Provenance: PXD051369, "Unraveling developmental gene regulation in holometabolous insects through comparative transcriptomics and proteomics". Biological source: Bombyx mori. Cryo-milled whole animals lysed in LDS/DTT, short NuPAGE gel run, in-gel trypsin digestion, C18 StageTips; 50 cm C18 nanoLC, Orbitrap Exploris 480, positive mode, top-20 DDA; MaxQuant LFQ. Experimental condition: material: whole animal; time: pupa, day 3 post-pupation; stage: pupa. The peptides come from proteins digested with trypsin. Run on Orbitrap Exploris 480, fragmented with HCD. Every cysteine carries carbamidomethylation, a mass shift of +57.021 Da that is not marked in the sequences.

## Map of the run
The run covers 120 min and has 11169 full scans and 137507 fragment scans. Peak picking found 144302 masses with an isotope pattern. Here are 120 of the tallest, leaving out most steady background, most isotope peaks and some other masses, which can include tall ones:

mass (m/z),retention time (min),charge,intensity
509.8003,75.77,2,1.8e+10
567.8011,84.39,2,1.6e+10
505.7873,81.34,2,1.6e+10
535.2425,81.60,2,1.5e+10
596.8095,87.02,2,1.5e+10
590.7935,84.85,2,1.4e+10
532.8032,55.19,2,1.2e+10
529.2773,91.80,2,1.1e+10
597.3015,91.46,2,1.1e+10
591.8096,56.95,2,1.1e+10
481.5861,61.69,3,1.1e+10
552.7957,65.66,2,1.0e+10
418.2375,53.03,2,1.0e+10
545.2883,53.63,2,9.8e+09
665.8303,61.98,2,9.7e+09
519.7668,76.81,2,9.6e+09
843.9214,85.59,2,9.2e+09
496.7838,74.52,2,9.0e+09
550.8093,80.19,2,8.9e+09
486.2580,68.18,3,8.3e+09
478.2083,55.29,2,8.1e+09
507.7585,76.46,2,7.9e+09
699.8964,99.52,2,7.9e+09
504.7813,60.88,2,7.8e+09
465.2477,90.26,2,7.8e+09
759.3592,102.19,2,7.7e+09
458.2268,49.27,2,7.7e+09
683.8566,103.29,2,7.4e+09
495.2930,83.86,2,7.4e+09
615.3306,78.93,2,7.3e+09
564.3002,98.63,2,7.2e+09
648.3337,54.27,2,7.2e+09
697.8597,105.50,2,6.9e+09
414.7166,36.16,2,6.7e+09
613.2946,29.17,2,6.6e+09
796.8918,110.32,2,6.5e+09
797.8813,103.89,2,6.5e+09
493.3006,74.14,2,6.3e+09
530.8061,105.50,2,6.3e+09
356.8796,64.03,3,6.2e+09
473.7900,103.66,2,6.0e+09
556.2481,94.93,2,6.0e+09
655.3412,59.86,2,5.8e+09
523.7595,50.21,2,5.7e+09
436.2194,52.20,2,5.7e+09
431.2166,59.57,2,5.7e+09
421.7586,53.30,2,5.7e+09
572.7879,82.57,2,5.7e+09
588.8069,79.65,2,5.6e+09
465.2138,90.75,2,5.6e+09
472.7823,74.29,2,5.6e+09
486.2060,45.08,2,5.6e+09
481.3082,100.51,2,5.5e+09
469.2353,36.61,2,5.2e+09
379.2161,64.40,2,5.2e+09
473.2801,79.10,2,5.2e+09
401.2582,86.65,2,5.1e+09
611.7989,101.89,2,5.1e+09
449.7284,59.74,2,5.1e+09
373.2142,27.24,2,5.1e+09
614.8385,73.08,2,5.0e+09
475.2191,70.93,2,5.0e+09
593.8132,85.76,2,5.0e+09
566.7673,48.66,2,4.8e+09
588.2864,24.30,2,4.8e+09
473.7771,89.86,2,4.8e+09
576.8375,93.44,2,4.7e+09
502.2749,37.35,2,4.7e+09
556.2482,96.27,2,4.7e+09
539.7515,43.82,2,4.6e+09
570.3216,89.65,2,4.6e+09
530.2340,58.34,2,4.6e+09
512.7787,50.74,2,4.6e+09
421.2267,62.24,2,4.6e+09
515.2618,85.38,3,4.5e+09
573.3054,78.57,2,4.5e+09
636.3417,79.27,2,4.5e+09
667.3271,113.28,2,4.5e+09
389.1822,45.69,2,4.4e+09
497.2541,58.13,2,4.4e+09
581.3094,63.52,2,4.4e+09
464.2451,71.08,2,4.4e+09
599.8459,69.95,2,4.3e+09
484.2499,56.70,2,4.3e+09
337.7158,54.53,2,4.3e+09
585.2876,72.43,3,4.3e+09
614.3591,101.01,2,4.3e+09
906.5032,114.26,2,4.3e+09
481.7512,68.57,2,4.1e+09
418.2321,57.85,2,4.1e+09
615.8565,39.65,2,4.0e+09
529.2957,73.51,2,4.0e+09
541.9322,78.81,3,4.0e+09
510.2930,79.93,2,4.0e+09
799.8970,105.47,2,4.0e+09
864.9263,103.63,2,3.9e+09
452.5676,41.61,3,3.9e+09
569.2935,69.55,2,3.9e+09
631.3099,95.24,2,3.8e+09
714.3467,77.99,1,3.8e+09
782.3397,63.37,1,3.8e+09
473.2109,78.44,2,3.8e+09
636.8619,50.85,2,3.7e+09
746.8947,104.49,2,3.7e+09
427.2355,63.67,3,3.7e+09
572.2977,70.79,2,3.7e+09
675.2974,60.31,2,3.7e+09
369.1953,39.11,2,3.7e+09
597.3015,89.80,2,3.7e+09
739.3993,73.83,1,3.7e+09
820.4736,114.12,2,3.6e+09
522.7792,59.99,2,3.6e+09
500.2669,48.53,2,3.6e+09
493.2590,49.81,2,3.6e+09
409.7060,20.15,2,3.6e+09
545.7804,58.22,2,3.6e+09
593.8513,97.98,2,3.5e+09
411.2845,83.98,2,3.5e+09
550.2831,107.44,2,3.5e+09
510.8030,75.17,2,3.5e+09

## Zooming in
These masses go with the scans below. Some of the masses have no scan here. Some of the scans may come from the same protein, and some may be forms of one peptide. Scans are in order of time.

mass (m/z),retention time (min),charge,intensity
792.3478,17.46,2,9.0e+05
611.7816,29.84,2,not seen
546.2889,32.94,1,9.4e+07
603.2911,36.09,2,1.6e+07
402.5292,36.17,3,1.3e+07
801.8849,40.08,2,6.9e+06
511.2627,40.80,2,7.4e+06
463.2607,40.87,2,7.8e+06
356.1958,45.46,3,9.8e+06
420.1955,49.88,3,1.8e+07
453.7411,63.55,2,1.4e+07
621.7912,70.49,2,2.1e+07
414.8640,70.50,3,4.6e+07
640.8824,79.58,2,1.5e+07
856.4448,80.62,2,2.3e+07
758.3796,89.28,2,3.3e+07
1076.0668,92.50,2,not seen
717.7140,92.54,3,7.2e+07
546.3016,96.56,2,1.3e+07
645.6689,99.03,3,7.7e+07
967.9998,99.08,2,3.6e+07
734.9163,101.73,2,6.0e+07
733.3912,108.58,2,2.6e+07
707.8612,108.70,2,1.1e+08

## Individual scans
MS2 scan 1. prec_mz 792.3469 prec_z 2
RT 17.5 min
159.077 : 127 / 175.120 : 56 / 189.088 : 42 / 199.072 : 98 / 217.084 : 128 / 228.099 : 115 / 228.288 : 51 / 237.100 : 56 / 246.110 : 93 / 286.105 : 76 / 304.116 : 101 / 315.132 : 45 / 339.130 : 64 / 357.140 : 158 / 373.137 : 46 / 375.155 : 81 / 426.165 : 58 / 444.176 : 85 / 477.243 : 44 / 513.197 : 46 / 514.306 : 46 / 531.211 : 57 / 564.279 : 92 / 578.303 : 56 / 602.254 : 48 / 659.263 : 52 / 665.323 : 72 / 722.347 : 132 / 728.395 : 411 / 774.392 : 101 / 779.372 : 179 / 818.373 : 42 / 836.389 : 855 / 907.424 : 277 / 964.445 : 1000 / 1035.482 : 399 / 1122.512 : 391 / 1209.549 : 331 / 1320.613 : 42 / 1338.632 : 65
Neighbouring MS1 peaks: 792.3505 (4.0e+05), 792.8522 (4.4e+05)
Annotation: 159.077 -> b2 | 175.120 -> y1 | 189.088 -> int(TS) | 199.072 -> int(SE-18) | 217.084 -> int(SE) | 228.099 -> b3-18 | 246.110 -> b3 | 286.105 -> int(SES-18) | 304.116 -> int(SES) | 357.140 -> b4-18 | 375.155 -> b4 | 444.176 -> b5-18 | 477.243 -> y5 | 531.211 -> b6-18 | 564.279 -> y6 | 659.263 -> b8-18 | 665.323 -> y7 | 722.347 -> y8 | 779.372 -> y9 | 818.373 -> y10-18 | 836.389 -> y10 | 907.424 -> y11 | 964.445 -> y12 | 1035.482 -> y13 | 1122.512 -> y14 | 1209.549 -> y15
Match: SASESSAGAGGGTSGGSTR (0.99)

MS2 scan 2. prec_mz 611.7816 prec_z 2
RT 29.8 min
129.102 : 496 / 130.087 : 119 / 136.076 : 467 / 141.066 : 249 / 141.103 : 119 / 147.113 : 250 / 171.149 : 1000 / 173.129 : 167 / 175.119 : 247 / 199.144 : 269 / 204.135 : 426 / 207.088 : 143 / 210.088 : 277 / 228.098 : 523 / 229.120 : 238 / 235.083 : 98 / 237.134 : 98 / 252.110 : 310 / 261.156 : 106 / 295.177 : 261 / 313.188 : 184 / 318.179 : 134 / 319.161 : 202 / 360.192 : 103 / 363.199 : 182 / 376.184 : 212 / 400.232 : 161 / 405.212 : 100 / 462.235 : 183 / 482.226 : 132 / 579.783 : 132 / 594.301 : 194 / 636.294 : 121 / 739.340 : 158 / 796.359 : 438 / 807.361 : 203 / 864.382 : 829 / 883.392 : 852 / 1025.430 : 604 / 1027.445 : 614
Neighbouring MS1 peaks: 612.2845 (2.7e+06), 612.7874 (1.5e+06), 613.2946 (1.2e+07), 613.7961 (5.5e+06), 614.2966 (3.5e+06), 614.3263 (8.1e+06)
Annotation: 129.102 -> y1-18 | 130.087 -> y1-17 | 136.076 -> immonium Y | 147.113 -> y1 | 204.135 -> y2 | 235.083 -> b2-17 | 252.110 -> b2 | 319.161 -> y3 | 482.226 -> y4 | 579.783 -> parent-64^2 | 594.301 -> b6 | 883.392 -> y8-17
Match: HNAASIM[Oxidation]YN[Deamidated]GK (0.95)

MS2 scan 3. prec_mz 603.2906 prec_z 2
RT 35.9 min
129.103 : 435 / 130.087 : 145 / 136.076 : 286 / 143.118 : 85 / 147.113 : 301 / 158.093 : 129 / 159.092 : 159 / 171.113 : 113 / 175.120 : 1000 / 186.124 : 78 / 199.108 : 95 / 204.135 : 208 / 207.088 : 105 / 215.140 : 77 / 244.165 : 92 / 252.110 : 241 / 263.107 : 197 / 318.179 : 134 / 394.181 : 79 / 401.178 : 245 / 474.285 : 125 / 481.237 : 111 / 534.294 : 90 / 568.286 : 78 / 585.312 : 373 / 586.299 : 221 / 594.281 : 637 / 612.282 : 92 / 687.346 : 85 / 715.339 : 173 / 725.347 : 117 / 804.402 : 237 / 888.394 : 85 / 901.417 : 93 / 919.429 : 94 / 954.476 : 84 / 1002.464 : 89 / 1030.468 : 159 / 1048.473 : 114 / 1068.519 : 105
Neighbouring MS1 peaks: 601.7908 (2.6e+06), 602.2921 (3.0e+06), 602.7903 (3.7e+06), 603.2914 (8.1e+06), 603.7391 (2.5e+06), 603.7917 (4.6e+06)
Compared with scan 2, the neutral mass is about 16.98 Da lighter. The peaks in common include scan 2's b2, y1 and y2.
Annotation: 129.103 -> y1-18 | 130.087 -> y1-17 | 136.076 -> immonium Y | 147.113 -> y1 | 186.124 -> y2-18 | 204.135 -> y2 | 252.110 -> b2 | 318.179 -> y3 | 394.181 -> b4 | 481.237 -> y4 | 594.281 -> parent-18^2 | 612.282 -> y5 | 725.347 -> b7 | 888.394 -> b8 | 954.476 -> y9 | 1068.519 -> y10
Match: HNAASIMYNGK (0.99)

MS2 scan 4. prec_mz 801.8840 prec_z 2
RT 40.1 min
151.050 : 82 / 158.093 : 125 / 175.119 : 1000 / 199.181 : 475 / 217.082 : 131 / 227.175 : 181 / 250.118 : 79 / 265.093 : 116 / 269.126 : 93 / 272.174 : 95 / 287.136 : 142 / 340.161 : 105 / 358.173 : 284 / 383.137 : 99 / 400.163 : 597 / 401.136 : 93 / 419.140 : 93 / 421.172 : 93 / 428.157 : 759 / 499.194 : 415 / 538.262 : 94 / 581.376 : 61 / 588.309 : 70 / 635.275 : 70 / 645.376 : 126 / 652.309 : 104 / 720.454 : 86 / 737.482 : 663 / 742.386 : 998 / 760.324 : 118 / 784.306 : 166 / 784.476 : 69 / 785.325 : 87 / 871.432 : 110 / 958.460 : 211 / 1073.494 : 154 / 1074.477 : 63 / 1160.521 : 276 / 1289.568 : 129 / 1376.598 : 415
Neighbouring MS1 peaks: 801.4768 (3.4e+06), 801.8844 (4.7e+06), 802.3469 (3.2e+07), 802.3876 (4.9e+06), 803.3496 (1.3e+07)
Annotation: 158.093 -> y1-17 | 175.119 -> y1 | 199.181 -> a2 | 217.082 -> int(SE) | 227.175 -> b2 | 272.174 -> y2 | 419.140 -> int(SESD) | 588.309 -> y5 | 742.386 -> y7 | 871.432 -> y8 | 958.460 -> y9 | 1073.494 -> y10 | 1160.521 -> y11 | 1289.568 -> y12 | 1376.598 -> y13
Match: LISESDSEPGTSQPR (0.99)

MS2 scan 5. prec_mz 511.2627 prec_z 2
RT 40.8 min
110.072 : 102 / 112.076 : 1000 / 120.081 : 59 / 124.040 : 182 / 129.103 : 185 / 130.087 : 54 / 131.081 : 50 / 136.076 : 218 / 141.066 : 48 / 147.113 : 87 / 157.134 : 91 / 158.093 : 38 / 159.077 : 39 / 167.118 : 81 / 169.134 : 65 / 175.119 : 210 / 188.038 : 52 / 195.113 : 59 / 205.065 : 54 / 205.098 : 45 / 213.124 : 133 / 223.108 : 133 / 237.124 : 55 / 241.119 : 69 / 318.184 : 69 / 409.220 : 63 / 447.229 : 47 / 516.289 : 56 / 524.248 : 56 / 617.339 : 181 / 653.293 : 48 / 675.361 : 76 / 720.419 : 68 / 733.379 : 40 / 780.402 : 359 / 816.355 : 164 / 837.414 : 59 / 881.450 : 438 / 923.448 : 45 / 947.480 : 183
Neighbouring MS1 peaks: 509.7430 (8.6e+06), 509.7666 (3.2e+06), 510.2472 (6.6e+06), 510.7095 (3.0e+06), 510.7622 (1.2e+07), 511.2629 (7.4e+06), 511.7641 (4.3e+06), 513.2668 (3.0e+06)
Annotation: nothing assigned
Match: unknown

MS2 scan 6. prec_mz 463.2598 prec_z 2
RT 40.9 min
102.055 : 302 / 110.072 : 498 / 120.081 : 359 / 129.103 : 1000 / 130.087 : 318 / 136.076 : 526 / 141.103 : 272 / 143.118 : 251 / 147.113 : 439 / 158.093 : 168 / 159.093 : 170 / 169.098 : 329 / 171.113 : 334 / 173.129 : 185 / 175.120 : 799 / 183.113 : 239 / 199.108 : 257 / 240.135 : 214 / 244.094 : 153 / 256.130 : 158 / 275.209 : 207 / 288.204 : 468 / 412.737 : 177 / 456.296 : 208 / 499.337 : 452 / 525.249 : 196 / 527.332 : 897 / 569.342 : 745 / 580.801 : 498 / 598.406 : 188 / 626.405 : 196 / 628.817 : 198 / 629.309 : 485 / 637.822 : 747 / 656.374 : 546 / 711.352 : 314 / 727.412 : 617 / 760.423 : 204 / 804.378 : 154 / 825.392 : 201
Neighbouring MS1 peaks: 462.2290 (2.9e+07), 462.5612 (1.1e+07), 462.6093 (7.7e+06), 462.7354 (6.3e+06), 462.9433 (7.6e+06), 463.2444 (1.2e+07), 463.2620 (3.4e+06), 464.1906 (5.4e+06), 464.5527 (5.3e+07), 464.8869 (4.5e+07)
Annotation: 158.093 -> y1-17 | 171.113 -> a2 | 175.120 -> y1 | 199.108 -> b2 | 256.130 -> int(PAS) | 412.737 -> y8^2 | 569.342 -> y5 | 656.374 -> y6 | 727.412 -> y7
Match: TPASPISPR (0.99)

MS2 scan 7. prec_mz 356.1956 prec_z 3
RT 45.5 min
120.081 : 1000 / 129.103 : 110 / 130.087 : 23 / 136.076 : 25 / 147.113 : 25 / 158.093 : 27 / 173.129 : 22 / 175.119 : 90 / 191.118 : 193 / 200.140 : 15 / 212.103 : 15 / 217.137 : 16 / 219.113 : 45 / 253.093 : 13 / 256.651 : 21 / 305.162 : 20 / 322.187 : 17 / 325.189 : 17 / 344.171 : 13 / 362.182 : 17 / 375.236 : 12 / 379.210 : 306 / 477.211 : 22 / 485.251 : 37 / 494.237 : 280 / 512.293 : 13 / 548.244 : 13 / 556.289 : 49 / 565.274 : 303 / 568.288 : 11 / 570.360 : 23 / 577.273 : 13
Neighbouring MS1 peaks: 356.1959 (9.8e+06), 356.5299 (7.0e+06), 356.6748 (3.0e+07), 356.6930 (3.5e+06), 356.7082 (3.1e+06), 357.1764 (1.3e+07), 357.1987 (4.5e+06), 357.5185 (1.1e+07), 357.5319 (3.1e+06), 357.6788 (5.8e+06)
Annotation: 129.103 -> y1-18 | 130.087 -> y1-17 | 147.113 -> y1 | 217.137 -> a2 | 570.360 -> y5
Match: MLDHPNIVK (0.90)

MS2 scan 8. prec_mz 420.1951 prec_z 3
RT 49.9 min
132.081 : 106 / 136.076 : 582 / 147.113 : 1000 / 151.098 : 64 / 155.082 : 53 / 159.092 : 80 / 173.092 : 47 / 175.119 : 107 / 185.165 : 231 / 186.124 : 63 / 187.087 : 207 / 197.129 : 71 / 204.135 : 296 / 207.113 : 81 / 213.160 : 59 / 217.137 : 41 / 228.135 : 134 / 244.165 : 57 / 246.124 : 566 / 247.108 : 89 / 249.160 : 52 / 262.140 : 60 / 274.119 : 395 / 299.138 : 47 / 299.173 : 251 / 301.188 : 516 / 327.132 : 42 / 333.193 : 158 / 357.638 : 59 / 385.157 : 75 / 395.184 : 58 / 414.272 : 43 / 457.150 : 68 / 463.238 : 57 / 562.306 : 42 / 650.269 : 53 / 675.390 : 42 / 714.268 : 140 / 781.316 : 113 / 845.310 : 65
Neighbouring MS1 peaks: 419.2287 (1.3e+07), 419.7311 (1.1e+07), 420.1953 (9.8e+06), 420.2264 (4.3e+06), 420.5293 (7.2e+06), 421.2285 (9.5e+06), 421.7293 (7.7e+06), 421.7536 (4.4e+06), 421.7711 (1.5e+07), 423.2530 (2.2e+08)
Annotation: 147.113 -> y1 | 151.098 -> y3^2 | 159.092 -> immonium W | 186.124 -> y2-18 | 204.135 -> y2 | 301.188 -> y3 | 357.638 -> b6^2 | 395.184 -> b3 | 414.272 -> y4 | 457.150 -> int(HM[Oxidation]GD) | 650.269 -> b6-64 | 714.268 -> b6 | 781.316 -> b7-64 | 845.310 -> b7
Match: AWHM[Oxidation]GDMIPGK (0.99)

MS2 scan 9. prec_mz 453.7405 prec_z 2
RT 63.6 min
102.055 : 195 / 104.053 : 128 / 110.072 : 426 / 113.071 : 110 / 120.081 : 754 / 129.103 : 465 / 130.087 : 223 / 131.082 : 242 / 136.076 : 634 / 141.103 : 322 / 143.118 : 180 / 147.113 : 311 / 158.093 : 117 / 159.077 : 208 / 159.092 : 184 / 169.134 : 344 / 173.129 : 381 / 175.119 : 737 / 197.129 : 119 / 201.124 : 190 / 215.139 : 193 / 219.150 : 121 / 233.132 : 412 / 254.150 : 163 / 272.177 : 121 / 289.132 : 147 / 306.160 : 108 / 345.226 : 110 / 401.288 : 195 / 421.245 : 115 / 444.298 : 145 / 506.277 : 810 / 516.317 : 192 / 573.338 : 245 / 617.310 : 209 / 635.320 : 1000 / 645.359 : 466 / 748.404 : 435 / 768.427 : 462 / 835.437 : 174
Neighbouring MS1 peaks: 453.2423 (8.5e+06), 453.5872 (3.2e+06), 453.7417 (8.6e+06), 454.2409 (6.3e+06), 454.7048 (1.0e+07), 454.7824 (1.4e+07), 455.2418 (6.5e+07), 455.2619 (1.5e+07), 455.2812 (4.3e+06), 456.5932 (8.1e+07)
Annotation: 102.055 -> immonium E | 104.053 -> immonium M | 131.082 -> a2 | 158.093 -> y1-17 | 159.077 -> b2 | 175.119 -> y1 | 254.150 -> b3-18 | 289.132 -> y2-17 | 306.160 -> y2 | 506.277 -> y4 | 617.310 -> y5-18 | 635.320 -> y5 | 748.404 -> y6 | 835.437 -> y7
Match: ASLESIMR (0.99)

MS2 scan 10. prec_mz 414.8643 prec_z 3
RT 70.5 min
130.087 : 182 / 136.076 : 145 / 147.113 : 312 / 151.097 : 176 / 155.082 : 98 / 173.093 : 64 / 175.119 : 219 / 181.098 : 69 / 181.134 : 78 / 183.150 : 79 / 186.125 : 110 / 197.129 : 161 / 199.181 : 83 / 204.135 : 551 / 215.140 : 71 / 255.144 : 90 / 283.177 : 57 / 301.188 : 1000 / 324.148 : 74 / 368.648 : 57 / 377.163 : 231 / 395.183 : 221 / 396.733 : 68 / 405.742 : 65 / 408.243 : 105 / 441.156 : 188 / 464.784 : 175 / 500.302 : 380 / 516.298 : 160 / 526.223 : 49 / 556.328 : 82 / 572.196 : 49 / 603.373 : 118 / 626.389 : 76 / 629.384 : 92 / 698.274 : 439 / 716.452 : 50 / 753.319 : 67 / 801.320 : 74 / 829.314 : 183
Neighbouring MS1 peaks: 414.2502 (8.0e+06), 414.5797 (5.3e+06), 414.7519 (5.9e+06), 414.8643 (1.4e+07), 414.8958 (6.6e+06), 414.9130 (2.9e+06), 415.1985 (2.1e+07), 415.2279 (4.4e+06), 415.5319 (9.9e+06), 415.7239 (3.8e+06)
Compared with scan 8, the neutral mass is about 15.99 Da lighter. Shared peaks include that scan's b3, y1, y2, y3 and y3^2. Moved by the same mass: scan 8's b6 to 698.274, b7 to 829.314.
Annotation: 130.087 -> y1-17 | 147.113 -> y1 | 151.097 -> y3^2 | 155.082 -> int(PG) | 186.125 -> y2-18 | 204.135 -> y2 | 283.177 -> y3-18 | 301.188 -> y3 | 324.148 -> int(WH) | 395.183 -> b3 | 441.156 -> int(HMGD) | 526.223 -> b4 | 698.274 -> b6 | 801.320 -> a7 | 829.314 -> b7
Match: AWHMGDMIPGK (0.99)

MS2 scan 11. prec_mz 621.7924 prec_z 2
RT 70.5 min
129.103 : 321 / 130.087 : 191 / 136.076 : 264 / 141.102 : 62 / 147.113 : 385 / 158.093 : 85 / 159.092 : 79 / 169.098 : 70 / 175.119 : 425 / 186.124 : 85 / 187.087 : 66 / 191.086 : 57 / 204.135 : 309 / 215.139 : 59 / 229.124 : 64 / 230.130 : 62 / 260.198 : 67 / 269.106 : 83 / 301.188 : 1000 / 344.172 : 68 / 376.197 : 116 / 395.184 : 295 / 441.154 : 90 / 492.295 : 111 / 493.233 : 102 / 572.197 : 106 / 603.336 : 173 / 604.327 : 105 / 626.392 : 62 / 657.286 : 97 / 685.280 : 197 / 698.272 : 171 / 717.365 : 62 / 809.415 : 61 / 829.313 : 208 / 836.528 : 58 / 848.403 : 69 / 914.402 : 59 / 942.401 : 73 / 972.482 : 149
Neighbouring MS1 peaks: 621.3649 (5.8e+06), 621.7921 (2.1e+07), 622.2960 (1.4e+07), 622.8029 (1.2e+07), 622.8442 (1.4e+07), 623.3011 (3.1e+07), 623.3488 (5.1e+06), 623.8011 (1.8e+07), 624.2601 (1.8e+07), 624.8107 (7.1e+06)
Same neutral mass as scan 10, at another charge and at about the same time. The peaks in common include scan 10's b3, b6, b7, y1, y2 and y3.
Annotation: 129.103 -> y1-18 | 130.087 -> y1-17 | 147.113 -> y1 | 159.092 -> immonium W | 186.124 -> y2-18 | 204.135 -> y2 | 230.130 -> a2 | 269.106 -> int(HM) | 301.188 -> y3 | 395.184 -> b3 | 441.154 -> int(HMGD) | 493.233 -> y9^2 | 698.272 -> b6 | 717.365 -> y7 | 829.313 -> b7 | 848.403 -> y8 | 914.402 -> a8 | 942.401 -> b8
Match: AWHMGDMIPGK (0.99)

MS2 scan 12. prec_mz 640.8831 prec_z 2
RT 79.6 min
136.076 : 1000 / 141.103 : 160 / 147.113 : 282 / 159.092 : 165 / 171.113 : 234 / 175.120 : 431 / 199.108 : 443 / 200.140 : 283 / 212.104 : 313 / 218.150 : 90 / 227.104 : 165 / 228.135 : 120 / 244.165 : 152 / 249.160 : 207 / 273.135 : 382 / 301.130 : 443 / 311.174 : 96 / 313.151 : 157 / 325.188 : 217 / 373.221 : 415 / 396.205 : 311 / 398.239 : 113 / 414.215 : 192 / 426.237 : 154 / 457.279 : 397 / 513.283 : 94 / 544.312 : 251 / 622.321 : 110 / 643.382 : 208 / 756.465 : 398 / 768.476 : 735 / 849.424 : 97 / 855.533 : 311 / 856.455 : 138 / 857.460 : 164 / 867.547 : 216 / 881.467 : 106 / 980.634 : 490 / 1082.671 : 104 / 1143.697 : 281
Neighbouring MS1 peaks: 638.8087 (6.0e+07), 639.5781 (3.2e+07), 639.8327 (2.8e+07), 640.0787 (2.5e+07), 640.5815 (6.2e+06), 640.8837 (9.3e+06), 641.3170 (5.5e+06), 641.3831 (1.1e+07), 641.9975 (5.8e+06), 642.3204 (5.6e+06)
Annotation: 147.113 -> y1 | 171.113 -> a2 | 199.108 -> b2 | 311.174 -> int(PNV) | 313.151 -> b3 | 325.188 -> int(PNL) | 398.239 -> a4 | 426.237 -> b4 | 457.279 -> y4 | 544.312 -> y5 | 643.382 -> y6 | 756.465 -> y7 | 855.533 -> y8 | 1082.671 -> y10
Match: TPNLVIVSPNVK (0.99)

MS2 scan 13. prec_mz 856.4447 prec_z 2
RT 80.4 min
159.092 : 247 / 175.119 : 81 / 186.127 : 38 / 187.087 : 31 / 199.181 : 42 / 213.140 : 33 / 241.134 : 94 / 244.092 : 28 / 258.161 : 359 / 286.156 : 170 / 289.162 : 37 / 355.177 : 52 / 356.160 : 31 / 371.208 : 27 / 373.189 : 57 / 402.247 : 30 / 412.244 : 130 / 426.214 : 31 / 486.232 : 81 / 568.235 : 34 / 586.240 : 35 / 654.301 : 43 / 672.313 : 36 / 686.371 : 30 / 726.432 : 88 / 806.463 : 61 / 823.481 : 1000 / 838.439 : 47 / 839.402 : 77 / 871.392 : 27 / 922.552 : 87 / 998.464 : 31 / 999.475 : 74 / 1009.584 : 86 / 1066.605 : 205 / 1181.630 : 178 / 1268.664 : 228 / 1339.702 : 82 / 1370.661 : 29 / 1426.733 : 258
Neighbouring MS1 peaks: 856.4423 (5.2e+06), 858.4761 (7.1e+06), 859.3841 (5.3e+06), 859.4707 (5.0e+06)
Annotation: 159.092 -> immonium W | 175.119 -> y1 | 258.161 -> a2 | 286.156 -> b2 | 289.162 -> y3 | 355.177 -> b3-18 | 373.189 -> b3 | 402.247 -> y4 | 412.244 -> y9^2 | 426.214 -> b4-18 | 726.432 -> y8 | 823.481 -> y9 | 871.392 -> b9-18 | 922.552 -> y10 | 1009.584 -> y11 | 1066.605 -> y12 | 1181.630 -> y13 | 1268.664 -> y14 | 1339.702 -> y15 | 1426.733 -> y16
Match: WVSASN[Deamidated]GSVPPGAVLGGR (0.99)

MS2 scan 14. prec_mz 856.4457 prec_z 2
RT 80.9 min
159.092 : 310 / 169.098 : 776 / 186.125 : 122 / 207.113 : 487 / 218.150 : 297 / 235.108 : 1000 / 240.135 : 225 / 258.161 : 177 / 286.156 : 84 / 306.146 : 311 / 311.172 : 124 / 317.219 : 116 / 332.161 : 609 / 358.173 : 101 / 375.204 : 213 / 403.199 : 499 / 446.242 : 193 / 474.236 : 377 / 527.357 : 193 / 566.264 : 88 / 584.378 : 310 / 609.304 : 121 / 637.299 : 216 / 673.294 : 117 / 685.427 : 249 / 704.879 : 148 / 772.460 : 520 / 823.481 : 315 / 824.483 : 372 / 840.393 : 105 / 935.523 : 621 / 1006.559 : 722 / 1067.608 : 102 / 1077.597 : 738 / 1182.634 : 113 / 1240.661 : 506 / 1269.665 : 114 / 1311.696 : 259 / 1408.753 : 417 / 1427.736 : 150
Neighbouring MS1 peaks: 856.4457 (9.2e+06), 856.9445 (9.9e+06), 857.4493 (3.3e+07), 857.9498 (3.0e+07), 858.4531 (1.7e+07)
Annotation: 159.092 -> immonium W | 258.161 -> a2 | 286.156 -> b2 | 823.481 -> y9
Match: WVSASN[Deamidated]GSVPPGAVLGGR (0.20); else GFFRRYDLTIHMR (0.15); else another sequence or form (0.65)

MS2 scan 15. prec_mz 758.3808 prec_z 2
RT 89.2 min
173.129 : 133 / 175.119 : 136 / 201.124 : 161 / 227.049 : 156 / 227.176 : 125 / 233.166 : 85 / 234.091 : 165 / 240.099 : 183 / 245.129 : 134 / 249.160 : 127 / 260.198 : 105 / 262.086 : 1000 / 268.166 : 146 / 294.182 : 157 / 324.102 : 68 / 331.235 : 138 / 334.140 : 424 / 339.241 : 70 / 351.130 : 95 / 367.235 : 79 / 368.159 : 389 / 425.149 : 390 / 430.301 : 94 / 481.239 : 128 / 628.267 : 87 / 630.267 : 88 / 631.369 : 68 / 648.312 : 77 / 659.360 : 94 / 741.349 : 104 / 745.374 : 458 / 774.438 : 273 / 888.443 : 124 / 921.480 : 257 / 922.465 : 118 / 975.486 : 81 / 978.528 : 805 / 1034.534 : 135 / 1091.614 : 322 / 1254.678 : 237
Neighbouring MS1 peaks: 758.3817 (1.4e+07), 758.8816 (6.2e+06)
Annotation: 234.091 -> a2 | 260.198 -> y2 | 262.086 -> b2 | 324.102 -> int(CY) | 331.235 -> y3 | 425.149 -> b3 | 430.301 -> y4 | 774.438 -> y8 | 978.528 -> y10 | 1091.614 -> y11 | 1254.678 -> y12
Match: TCYIGFGGTEVALK (0.99)

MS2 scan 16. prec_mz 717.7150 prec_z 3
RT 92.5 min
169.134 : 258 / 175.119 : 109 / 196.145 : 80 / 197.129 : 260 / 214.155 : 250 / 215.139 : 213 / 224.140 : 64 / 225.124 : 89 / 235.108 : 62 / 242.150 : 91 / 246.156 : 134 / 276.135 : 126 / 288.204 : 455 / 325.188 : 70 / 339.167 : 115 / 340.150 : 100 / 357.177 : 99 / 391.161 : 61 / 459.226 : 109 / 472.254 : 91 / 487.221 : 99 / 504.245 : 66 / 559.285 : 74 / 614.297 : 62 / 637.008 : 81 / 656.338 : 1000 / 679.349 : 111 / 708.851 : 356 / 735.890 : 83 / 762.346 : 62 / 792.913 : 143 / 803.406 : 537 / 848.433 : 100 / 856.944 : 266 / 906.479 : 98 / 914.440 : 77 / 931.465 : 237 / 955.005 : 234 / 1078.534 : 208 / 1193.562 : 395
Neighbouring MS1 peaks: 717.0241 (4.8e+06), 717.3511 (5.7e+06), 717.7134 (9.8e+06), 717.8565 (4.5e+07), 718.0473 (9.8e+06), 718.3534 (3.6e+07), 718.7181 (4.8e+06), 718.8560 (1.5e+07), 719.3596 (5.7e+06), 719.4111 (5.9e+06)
Annotation: 175.119 -> y1 | 215.139 -> a2 | 225.124 -> b2-18 | 288.204 -> y2 | 325.188 -> int(PVQ) | 637.008 -> y16^3 | 679.349 -> y11^2 | 735.890 -> y12^2 | 792.913 -> y13^2 | 848.433 -> y14-17^2 | 856.944 -> y14^2 | 906.479 -> y15^2 | 955.005 -> y16^2
Match: EIPVQNIEVLCARPEDLR (0.90)
Further peaks fit a co-eluting peptide: QLDFQFPSPEAR (2+, m/z 717.86): 242.150 -> b2 | 246.156 -> y2 | 357.177 -> b3 | 472.254 -> y4 | 504.245 -> b4 | 559.285 -> y5 | 656.338 -> y6 | 803.406 -> y7 | 931.465 -> y8 | 1078.534 -> y9 | 1193.562 -> y10

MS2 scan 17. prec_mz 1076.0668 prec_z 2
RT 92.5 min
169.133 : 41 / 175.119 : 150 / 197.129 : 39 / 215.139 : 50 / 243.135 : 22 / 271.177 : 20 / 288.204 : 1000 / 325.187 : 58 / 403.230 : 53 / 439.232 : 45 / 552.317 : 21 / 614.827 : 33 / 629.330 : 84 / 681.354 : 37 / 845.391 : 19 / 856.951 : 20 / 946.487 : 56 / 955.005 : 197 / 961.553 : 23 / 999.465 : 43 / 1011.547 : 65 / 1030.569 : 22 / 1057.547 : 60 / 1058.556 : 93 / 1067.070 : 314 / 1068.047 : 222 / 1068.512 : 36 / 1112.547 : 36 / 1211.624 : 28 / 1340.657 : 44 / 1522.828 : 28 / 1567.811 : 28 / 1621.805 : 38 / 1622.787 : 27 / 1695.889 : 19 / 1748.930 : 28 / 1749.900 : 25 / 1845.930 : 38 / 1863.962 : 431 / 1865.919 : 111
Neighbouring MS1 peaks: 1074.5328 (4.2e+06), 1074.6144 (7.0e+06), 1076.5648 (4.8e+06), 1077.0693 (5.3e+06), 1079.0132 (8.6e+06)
Same neutral mass as scan 16, at another charge and at about the same time. The peaks in common include scan 16's y1, y2, y14^2 and y16^2.
Annotation: 169.133 -> int(PV-28) | 175.119 -> y1 | 197.129 -> int(PV) | 215.139 -> a2 | 243.135 -> b2 | 271.177 -> y2-17 | 288.204 -> y2 | 325.187 -> int(PVQ) | 403.230 -> y3 | 439.232 -> int(PVQN) | 552.317 -> int(PVQNI) | 614.827 -> y10^2 | 629.330 -> y5 | 681.354 -> b6 | 856.951 -> y14^2 | 946.487 -> y16-17^2 | 955.005 -> y16^2 | 999.465 -> y8-17 | 1011.547 -> y17^2 | 1067.070 -> parent-18^2 | 1112.547 -> y9-17 | 1211.624 -> y10-17 | 1340.657 -> y11-17 | 1522.828 -> b13 | 1567.811 -> y13-17 | 1748.930 -> b15 | 1845.930 -> b16-18 | 1863.962 -> b16
Match: EIPVQNIEVLCARPEDLR (0.99)

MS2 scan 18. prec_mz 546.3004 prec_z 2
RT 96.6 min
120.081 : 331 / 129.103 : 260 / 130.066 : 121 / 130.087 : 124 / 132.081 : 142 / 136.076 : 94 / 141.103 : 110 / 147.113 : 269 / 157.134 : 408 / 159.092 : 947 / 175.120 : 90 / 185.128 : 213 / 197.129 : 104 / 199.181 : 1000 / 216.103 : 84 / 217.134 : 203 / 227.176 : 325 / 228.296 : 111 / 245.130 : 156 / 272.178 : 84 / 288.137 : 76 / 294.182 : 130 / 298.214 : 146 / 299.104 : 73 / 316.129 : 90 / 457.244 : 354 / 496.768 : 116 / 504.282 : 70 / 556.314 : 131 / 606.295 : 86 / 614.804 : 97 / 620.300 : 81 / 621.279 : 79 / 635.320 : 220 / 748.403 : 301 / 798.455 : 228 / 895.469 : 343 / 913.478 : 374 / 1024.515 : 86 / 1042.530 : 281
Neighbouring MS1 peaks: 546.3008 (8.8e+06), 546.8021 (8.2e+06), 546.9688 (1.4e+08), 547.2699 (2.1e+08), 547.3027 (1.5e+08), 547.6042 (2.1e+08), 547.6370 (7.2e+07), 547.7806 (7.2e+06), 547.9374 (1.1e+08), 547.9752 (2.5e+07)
Annotation: 120.081 -> immonium F | 175.120 -> y1 | 197.129 -> b2 | 496.768 -> y8^2 | 504.282 -> y4 | 635.320 -> y5 | 748.403 -> y6 | 895.469 -> y7
Match: VPFLMSELR (0.99)

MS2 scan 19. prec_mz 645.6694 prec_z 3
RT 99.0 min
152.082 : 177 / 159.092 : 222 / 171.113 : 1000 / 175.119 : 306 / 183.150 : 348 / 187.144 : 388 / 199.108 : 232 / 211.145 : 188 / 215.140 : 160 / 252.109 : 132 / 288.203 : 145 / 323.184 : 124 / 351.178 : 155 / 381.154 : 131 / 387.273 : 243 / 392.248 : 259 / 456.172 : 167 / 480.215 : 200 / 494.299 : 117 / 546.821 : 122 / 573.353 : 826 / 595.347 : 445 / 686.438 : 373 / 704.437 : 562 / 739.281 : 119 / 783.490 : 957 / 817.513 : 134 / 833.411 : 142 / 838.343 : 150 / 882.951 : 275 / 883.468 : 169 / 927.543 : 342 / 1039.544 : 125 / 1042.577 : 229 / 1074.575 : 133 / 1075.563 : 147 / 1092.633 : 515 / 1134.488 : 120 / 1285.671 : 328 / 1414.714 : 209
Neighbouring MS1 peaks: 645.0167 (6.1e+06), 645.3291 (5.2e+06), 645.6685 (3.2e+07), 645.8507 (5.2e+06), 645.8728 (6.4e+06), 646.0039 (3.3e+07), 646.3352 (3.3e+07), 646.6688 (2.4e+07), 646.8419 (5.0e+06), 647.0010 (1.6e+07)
Annotation: 159.092 -> immonium W | 171.113 -> b2 | 175.119 -> y1 | 183.150 -> int(PL-28) | 211.145 -> int(PL) | 252.109 -> int(GGH) | 288.203 -> y2 | 351.178 -> int(VGGH) | 381.154 -> int(GGHE) | 387.273 -> y3 | 392.248 -> y6^2 | 573.353 -> y4 | 686.438 -> y5 | 783.490 -> y6 | 833.411 -> y15^2 | 882.951 -> y16^2 | 927.543 -> y8 | 1042.577 -> y9 | 1285.671 -> y11 | 1414.714 -> y12
Match: AVVGGHEGWDGSPLWVIR (0.99)

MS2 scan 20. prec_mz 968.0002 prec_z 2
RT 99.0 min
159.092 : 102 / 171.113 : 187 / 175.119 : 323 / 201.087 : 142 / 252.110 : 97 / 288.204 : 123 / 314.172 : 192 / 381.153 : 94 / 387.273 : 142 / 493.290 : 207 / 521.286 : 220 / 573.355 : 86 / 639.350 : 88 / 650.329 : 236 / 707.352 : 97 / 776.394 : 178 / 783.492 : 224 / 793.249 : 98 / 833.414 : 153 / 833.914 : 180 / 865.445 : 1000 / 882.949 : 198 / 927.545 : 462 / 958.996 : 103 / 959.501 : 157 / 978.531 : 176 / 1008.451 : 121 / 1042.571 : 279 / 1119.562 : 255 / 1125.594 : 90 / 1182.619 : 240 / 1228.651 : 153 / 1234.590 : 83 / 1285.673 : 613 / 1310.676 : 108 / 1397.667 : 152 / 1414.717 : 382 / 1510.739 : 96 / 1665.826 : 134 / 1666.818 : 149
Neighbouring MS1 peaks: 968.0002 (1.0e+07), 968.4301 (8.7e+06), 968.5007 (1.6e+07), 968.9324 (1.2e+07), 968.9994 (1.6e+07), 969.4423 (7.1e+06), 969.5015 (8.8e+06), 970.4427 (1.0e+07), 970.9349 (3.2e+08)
The same neutral mass as scan 19, in a different charge state and at about the same time. Recurring here: scan 19's y4, y6, y8, y9, y11, y12, y15^2 and y16^2.
Annotation: 159.092 -> immonium W | 171.113 -> b2 | 175.119 -> y1 | 252.110 -> int(GGH) | 288.204 -> y2 | 381.153 -> int(GGHE) | 387.273 -> y3 | 493.290 -> a6 | 521.286 -> b6 | 573.355 -> y4 | 650.329 -> b7 | 707.352 -> b8 | 776.394 -> y13^2 | 783.492 -> y6 | 833.414 -> y15^2 | 833.914 -> y15^2 13C | 882.949 -> y16^2 | 927.545 -> y8 | 958.996 -> parent-18^2 | 959.501 -> parent-18^2 13C | 1008.451 -> b10 | 1042.571 -> y9 | 1228.651 -> y10 | 1285.673 -> y11 | 1414.717 -> y12 | 1665.826 -> y15 | 1666.818 -> y15 13C
Match: AVVGGHEGWDGSPLWVIR (0.99)
Further peaks fit a co-eluting peptide: EALILYDPLNSNHFYK (2+, m/z 968.99): 201.087 -> b2 | 314.172 -> b3 | 1119.562 -> y9 | 1234.590 -> y10 | 1510.739 -> y12

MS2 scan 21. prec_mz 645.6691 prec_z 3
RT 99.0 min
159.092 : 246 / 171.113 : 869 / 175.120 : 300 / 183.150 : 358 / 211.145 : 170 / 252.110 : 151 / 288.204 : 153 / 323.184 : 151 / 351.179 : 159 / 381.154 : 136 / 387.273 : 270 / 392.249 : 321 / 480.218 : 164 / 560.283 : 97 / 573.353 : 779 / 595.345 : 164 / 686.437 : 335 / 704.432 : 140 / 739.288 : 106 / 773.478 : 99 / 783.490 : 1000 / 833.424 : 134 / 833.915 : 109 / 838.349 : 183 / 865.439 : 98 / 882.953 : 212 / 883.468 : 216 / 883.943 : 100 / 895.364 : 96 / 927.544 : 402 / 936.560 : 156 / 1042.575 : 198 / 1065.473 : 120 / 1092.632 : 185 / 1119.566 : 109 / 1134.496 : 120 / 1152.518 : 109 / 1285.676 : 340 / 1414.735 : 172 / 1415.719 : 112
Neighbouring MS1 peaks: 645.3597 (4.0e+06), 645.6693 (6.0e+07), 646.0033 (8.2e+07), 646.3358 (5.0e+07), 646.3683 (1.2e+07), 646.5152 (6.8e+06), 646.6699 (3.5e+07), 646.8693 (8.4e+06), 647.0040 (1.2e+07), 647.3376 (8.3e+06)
Same neutral mass as scan 20, at another charge and at about the same time. The peaks in common include that scan's y2, y3, y4, y6, y8, y9, y11 and y16^2.
Annotation: 159.092 -> immonium W | 171.113 -> b2 | 175.120 -> y1 | 183.150 -> int(PL-28) | 211.145 -> int(PL) | 252.110 -> int(GGH) | 288.204 -> y2 | 351.179 -> int(VGGH) | 381.154 -> int(GGHE) | 387.273 -> y3 | 392.249 -> y6^2 | 573.353 -> y4 | 686.437 -> y5 | 783.490 -> y6 | 882.953 -> y16^2 | 927.544 -> y8 | 1042.575 -> y9 | 1065.473 -> b11 | 1134.496 -> b12-18 | 1152.518 -> b12 | 1285.676 -> y11
Match: AVVGGHEGWDGSPLWVIR (0.99)

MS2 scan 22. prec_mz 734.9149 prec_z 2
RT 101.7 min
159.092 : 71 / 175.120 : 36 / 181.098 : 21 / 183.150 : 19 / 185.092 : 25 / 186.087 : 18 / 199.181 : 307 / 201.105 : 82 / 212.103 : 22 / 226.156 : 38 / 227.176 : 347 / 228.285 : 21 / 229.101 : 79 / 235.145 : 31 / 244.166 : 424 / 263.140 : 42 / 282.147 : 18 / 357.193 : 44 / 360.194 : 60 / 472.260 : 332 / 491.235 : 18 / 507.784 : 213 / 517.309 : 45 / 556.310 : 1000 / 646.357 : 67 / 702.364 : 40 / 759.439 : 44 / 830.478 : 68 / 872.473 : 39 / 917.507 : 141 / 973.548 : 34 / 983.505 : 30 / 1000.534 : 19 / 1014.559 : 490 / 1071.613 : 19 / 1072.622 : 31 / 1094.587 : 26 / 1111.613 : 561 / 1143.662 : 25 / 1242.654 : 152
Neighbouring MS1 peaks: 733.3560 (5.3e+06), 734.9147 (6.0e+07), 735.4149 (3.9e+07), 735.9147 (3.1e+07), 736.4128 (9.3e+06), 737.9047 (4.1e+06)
Annotation: 175.120 -> y1 | 185.092 -> int(PS) | 199.181 -> a2 | 201.105 -> int(MP-28) | 227.176 -> b2 | 229.101 -> int(MP) | 282.147 -> int(PPS) | 507.784 -> y9^2 | 517.309 -> y4 | 556.310 -> y10^2 | 646.357 -> y5 | 759.439 -> y6 | 830.478 -> y7 | 917.507 -> y8 | 1014.559 -> y9 | 1094.587 -> y10-17 | 1111.613 -> y10 | 1242.654 -> y11
Match: IIMPPSALEQLTR (0.99)

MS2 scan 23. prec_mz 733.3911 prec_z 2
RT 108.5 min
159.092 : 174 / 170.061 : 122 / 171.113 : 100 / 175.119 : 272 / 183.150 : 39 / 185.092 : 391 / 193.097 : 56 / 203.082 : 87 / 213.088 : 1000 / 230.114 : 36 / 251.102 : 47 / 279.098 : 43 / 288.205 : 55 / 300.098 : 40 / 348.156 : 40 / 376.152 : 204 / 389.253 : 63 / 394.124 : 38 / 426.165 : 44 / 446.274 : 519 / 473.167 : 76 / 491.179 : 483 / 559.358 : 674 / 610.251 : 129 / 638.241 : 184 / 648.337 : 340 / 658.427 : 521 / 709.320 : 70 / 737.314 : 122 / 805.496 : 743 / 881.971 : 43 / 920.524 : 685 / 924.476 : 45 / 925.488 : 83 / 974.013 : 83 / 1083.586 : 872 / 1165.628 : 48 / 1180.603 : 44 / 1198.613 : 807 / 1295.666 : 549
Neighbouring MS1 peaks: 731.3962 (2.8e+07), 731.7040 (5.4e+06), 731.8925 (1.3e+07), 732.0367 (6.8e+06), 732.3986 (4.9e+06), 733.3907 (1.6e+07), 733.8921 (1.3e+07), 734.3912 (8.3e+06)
Annotation: 171.113 -> b2 | 175.119 -> y1 | 185.092 -> int(PD-28) | 213.088 -> int(PD) | 251.102 -> int(DY-28) | 279.098 -> int(DY) | 288.205 -> y2 | 376.152 -> int(PDY) | 389.253 -> y3 | 394.124 -> int(DYD) | 426.165 -> int(YDF) | 446.274 -> y4 | 491.179 -> int(PDYD) | 559.358 -> y5 | 648.337 -> y11^2 | 658.427 -> y6 | 737.314 -> int(PDYDFV) | 805.496 -> y7 | 920.524 -> y8 | 1083.586 -> y9 | 1180.603 -> y10-18 | 1198.613 -> y10 | 1295.666 -> y11
Match: GIPDYDFVIGTLR (0.99)

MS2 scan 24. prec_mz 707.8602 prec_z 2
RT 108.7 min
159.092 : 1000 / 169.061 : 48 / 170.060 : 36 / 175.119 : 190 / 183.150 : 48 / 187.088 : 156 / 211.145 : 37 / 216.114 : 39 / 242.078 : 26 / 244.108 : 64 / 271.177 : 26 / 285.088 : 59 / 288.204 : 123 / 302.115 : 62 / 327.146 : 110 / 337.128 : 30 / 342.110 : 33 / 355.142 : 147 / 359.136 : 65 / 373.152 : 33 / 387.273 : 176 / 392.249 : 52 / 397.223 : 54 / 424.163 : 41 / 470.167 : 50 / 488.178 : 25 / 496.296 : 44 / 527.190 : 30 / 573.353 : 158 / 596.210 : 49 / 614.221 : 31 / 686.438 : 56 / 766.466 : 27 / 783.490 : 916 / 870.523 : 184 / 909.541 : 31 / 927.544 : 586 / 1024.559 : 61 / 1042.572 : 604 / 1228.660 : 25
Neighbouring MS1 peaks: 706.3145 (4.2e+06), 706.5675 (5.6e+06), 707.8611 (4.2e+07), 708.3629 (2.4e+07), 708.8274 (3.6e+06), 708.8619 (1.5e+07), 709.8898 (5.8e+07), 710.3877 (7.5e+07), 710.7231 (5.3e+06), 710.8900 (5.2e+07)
Compared with scan 21, the neutral mass is about 520.28 Da lighter. Recurring here: that scan's y2, y3, y4, y5, y6, y6^2, y8 and y9.
Annotation: 159.092 -> immonium W | 169.061 -> b2-18 | 175.119 -> y1 | 183.150 -> int(PL-28) | 211.145 -> int(PL) | 216.114 -> int(GW-28) | 244.108 -> int(GW) | 271.177 -> y2-17 | 288.204 -> y2 | 302.115 -> int(WD) | 355.142 -> b3-18 | 359.136 -> int(GWD) | 373.152 -> b3 | 387.273 -> y3 | 392.249 -> y6^2 | 397.223 -> int(PLW) | 470.167 -> b4-18 | 488.178 -> b4 | 496.296 -> int(PLWV) | 527.190 -> b5-18 | 573.353 -> y4 | 614.221 -> b6-18 | 686.438 -> y5 | 766.466 -> y6-17 | 783.490 -> y6 | 870.523 -> y7 | 909.541 -> y8-18 | 927.544 -> y8 | 1024.559 -> y9-18 | 1042.572 -> y9 | 1228.660 -> y10
Match: EGWDGSPLWVIR (0.99)

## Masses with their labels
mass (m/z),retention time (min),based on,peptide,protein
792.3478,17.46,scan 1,SASESSAGAGGGTSGGSTR,MAP/microtubule affinity-regulating kinase 3 (A0A8R2R306)
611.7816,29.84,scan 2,HNAASIM[Oxidation]YN[Deamidated]GK,Farnesoic acid O-methyltransferase (A0A8R1WEW3)
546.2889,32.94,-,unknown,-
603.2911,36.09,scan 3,HNAASIMYNGK,Farnesoic acid O-methyltransferase (A0A8R1WEW3)
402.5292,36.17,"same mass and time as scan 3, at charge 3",HNAASIMYNGK,Farnesoic acid O-methyltransferase (A0A8R1WEW3)
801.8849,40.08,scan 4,LISESDSEPGTSQPR,Ubiquitin fusion degradation protein 1 homolog (A0A8R2AJ23)
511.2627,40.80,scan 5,unknown,-
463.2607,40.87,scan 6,TPASPISPR,MAP/microtubule affinity-regulating kinase 3 (A0A8R2R306)
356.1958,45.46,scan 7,MLDHPNIVK,MAP/microtubule affinity-regulating kinase 3 (A0A8R2R306)
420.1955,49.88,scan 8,AWHM[Oxidation]GDMIPGK,Farnesoic acid O-methyltransferase (A0A8R1WEW3)
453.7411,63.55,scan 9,ASLESIMR,MAP/microtubule affinity-regulating kinase 3 (A0A8R2R306)
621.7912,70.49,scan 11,AWHMGDMIPGK,Farnesoic acid O-methyltransferase (A0A8R1WEW3)
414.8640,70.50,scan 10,AWHMGDMIPGK,Farnesoic acid O-methyltransferase (A0A8R1WEW3)
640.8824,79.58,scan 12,TPNLVIVSPNVK,Inositol-3-phosphate synthase (A0A8R1WFZ9)
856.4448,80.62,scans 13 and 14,WVSASN[Deamidated]GSVPPGAVLGGR,Farnesoic acid O-methyltransferase (A0A8R1WEW3)
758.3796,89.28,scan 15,TCYIGFGGTEVALK,Farnesoic acid O-methyltransferase (A0A8R1WEW3)
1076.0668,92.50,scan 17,EIPVQNIEVLCARPEDLR,Farnesoic acid O-methyltransferase (A0A8R1WEW3)
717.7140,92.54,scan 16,EIPVQNIEVLCARPEDLR,Farnesoic acid O-methyltransferase (A0A8R1WEW3)
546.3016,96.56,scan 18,VPFLMSELR,Inositol-3-phosphate synthase (A0A8R1WFZ9)
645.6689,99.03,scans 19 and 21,AVVGGHEGWDGSPLWVIR,Farnesoic acid O-methyltransferase (A0A8R1WEW3)
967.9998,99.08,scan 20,AVVGGHEGWDGSPLWVIR,Farnesoic acid O-methyltransferase (A0A8R1WEW3)
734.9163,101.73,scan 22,IIMPPSALEQLTR,Ubiquitin fusion degradation protein 1 homolog (A0A8R2AJ23)
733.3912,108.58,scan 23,GIPDYDFVIGTLR,Ubiquitin fusion degradation protein 1 homolog (A0A8R2AJ23)
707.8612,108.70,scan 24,EGWDGSPLWVIR,Farnesoic acid O-methyltransferase (A0A8R1WEW3)

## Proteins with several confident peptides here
- Scans 1, 6, 7 and 9: 4 peptides of MAP/microtubule affinity-regulating kinase 3 (A0A8R2R306). These scans cover residues 259-267, 271-289, 358-366 and 545-552 of its 1082 residues.
- Scans 2, 3, 8, 10, 11, 13, 15, 16, 17, 19, 20, 21 and 24: 7 peptides of Farnesoic acid O-methyltransferase (101739569, A0A8R1WEW3). These scans cover residues 118-146, 151-197 and 226-239 of its 248 residues. Scan 14 may belong here too.
- Scans 4, 22 and 23: 3 peptides of Ubiquitin fusion degradation protein 1 homolog (A0A8R2AJ23). These scans cover residues 42-54, 241-255 and 261-273 of its 310 residues.
- Scans 12 and 18: 2 peptides of Inositol-3-phosphate synthase (101745369, A0A8R1WFZ9). These scans cover residues 4-15 and 507-515 of its 538 residues.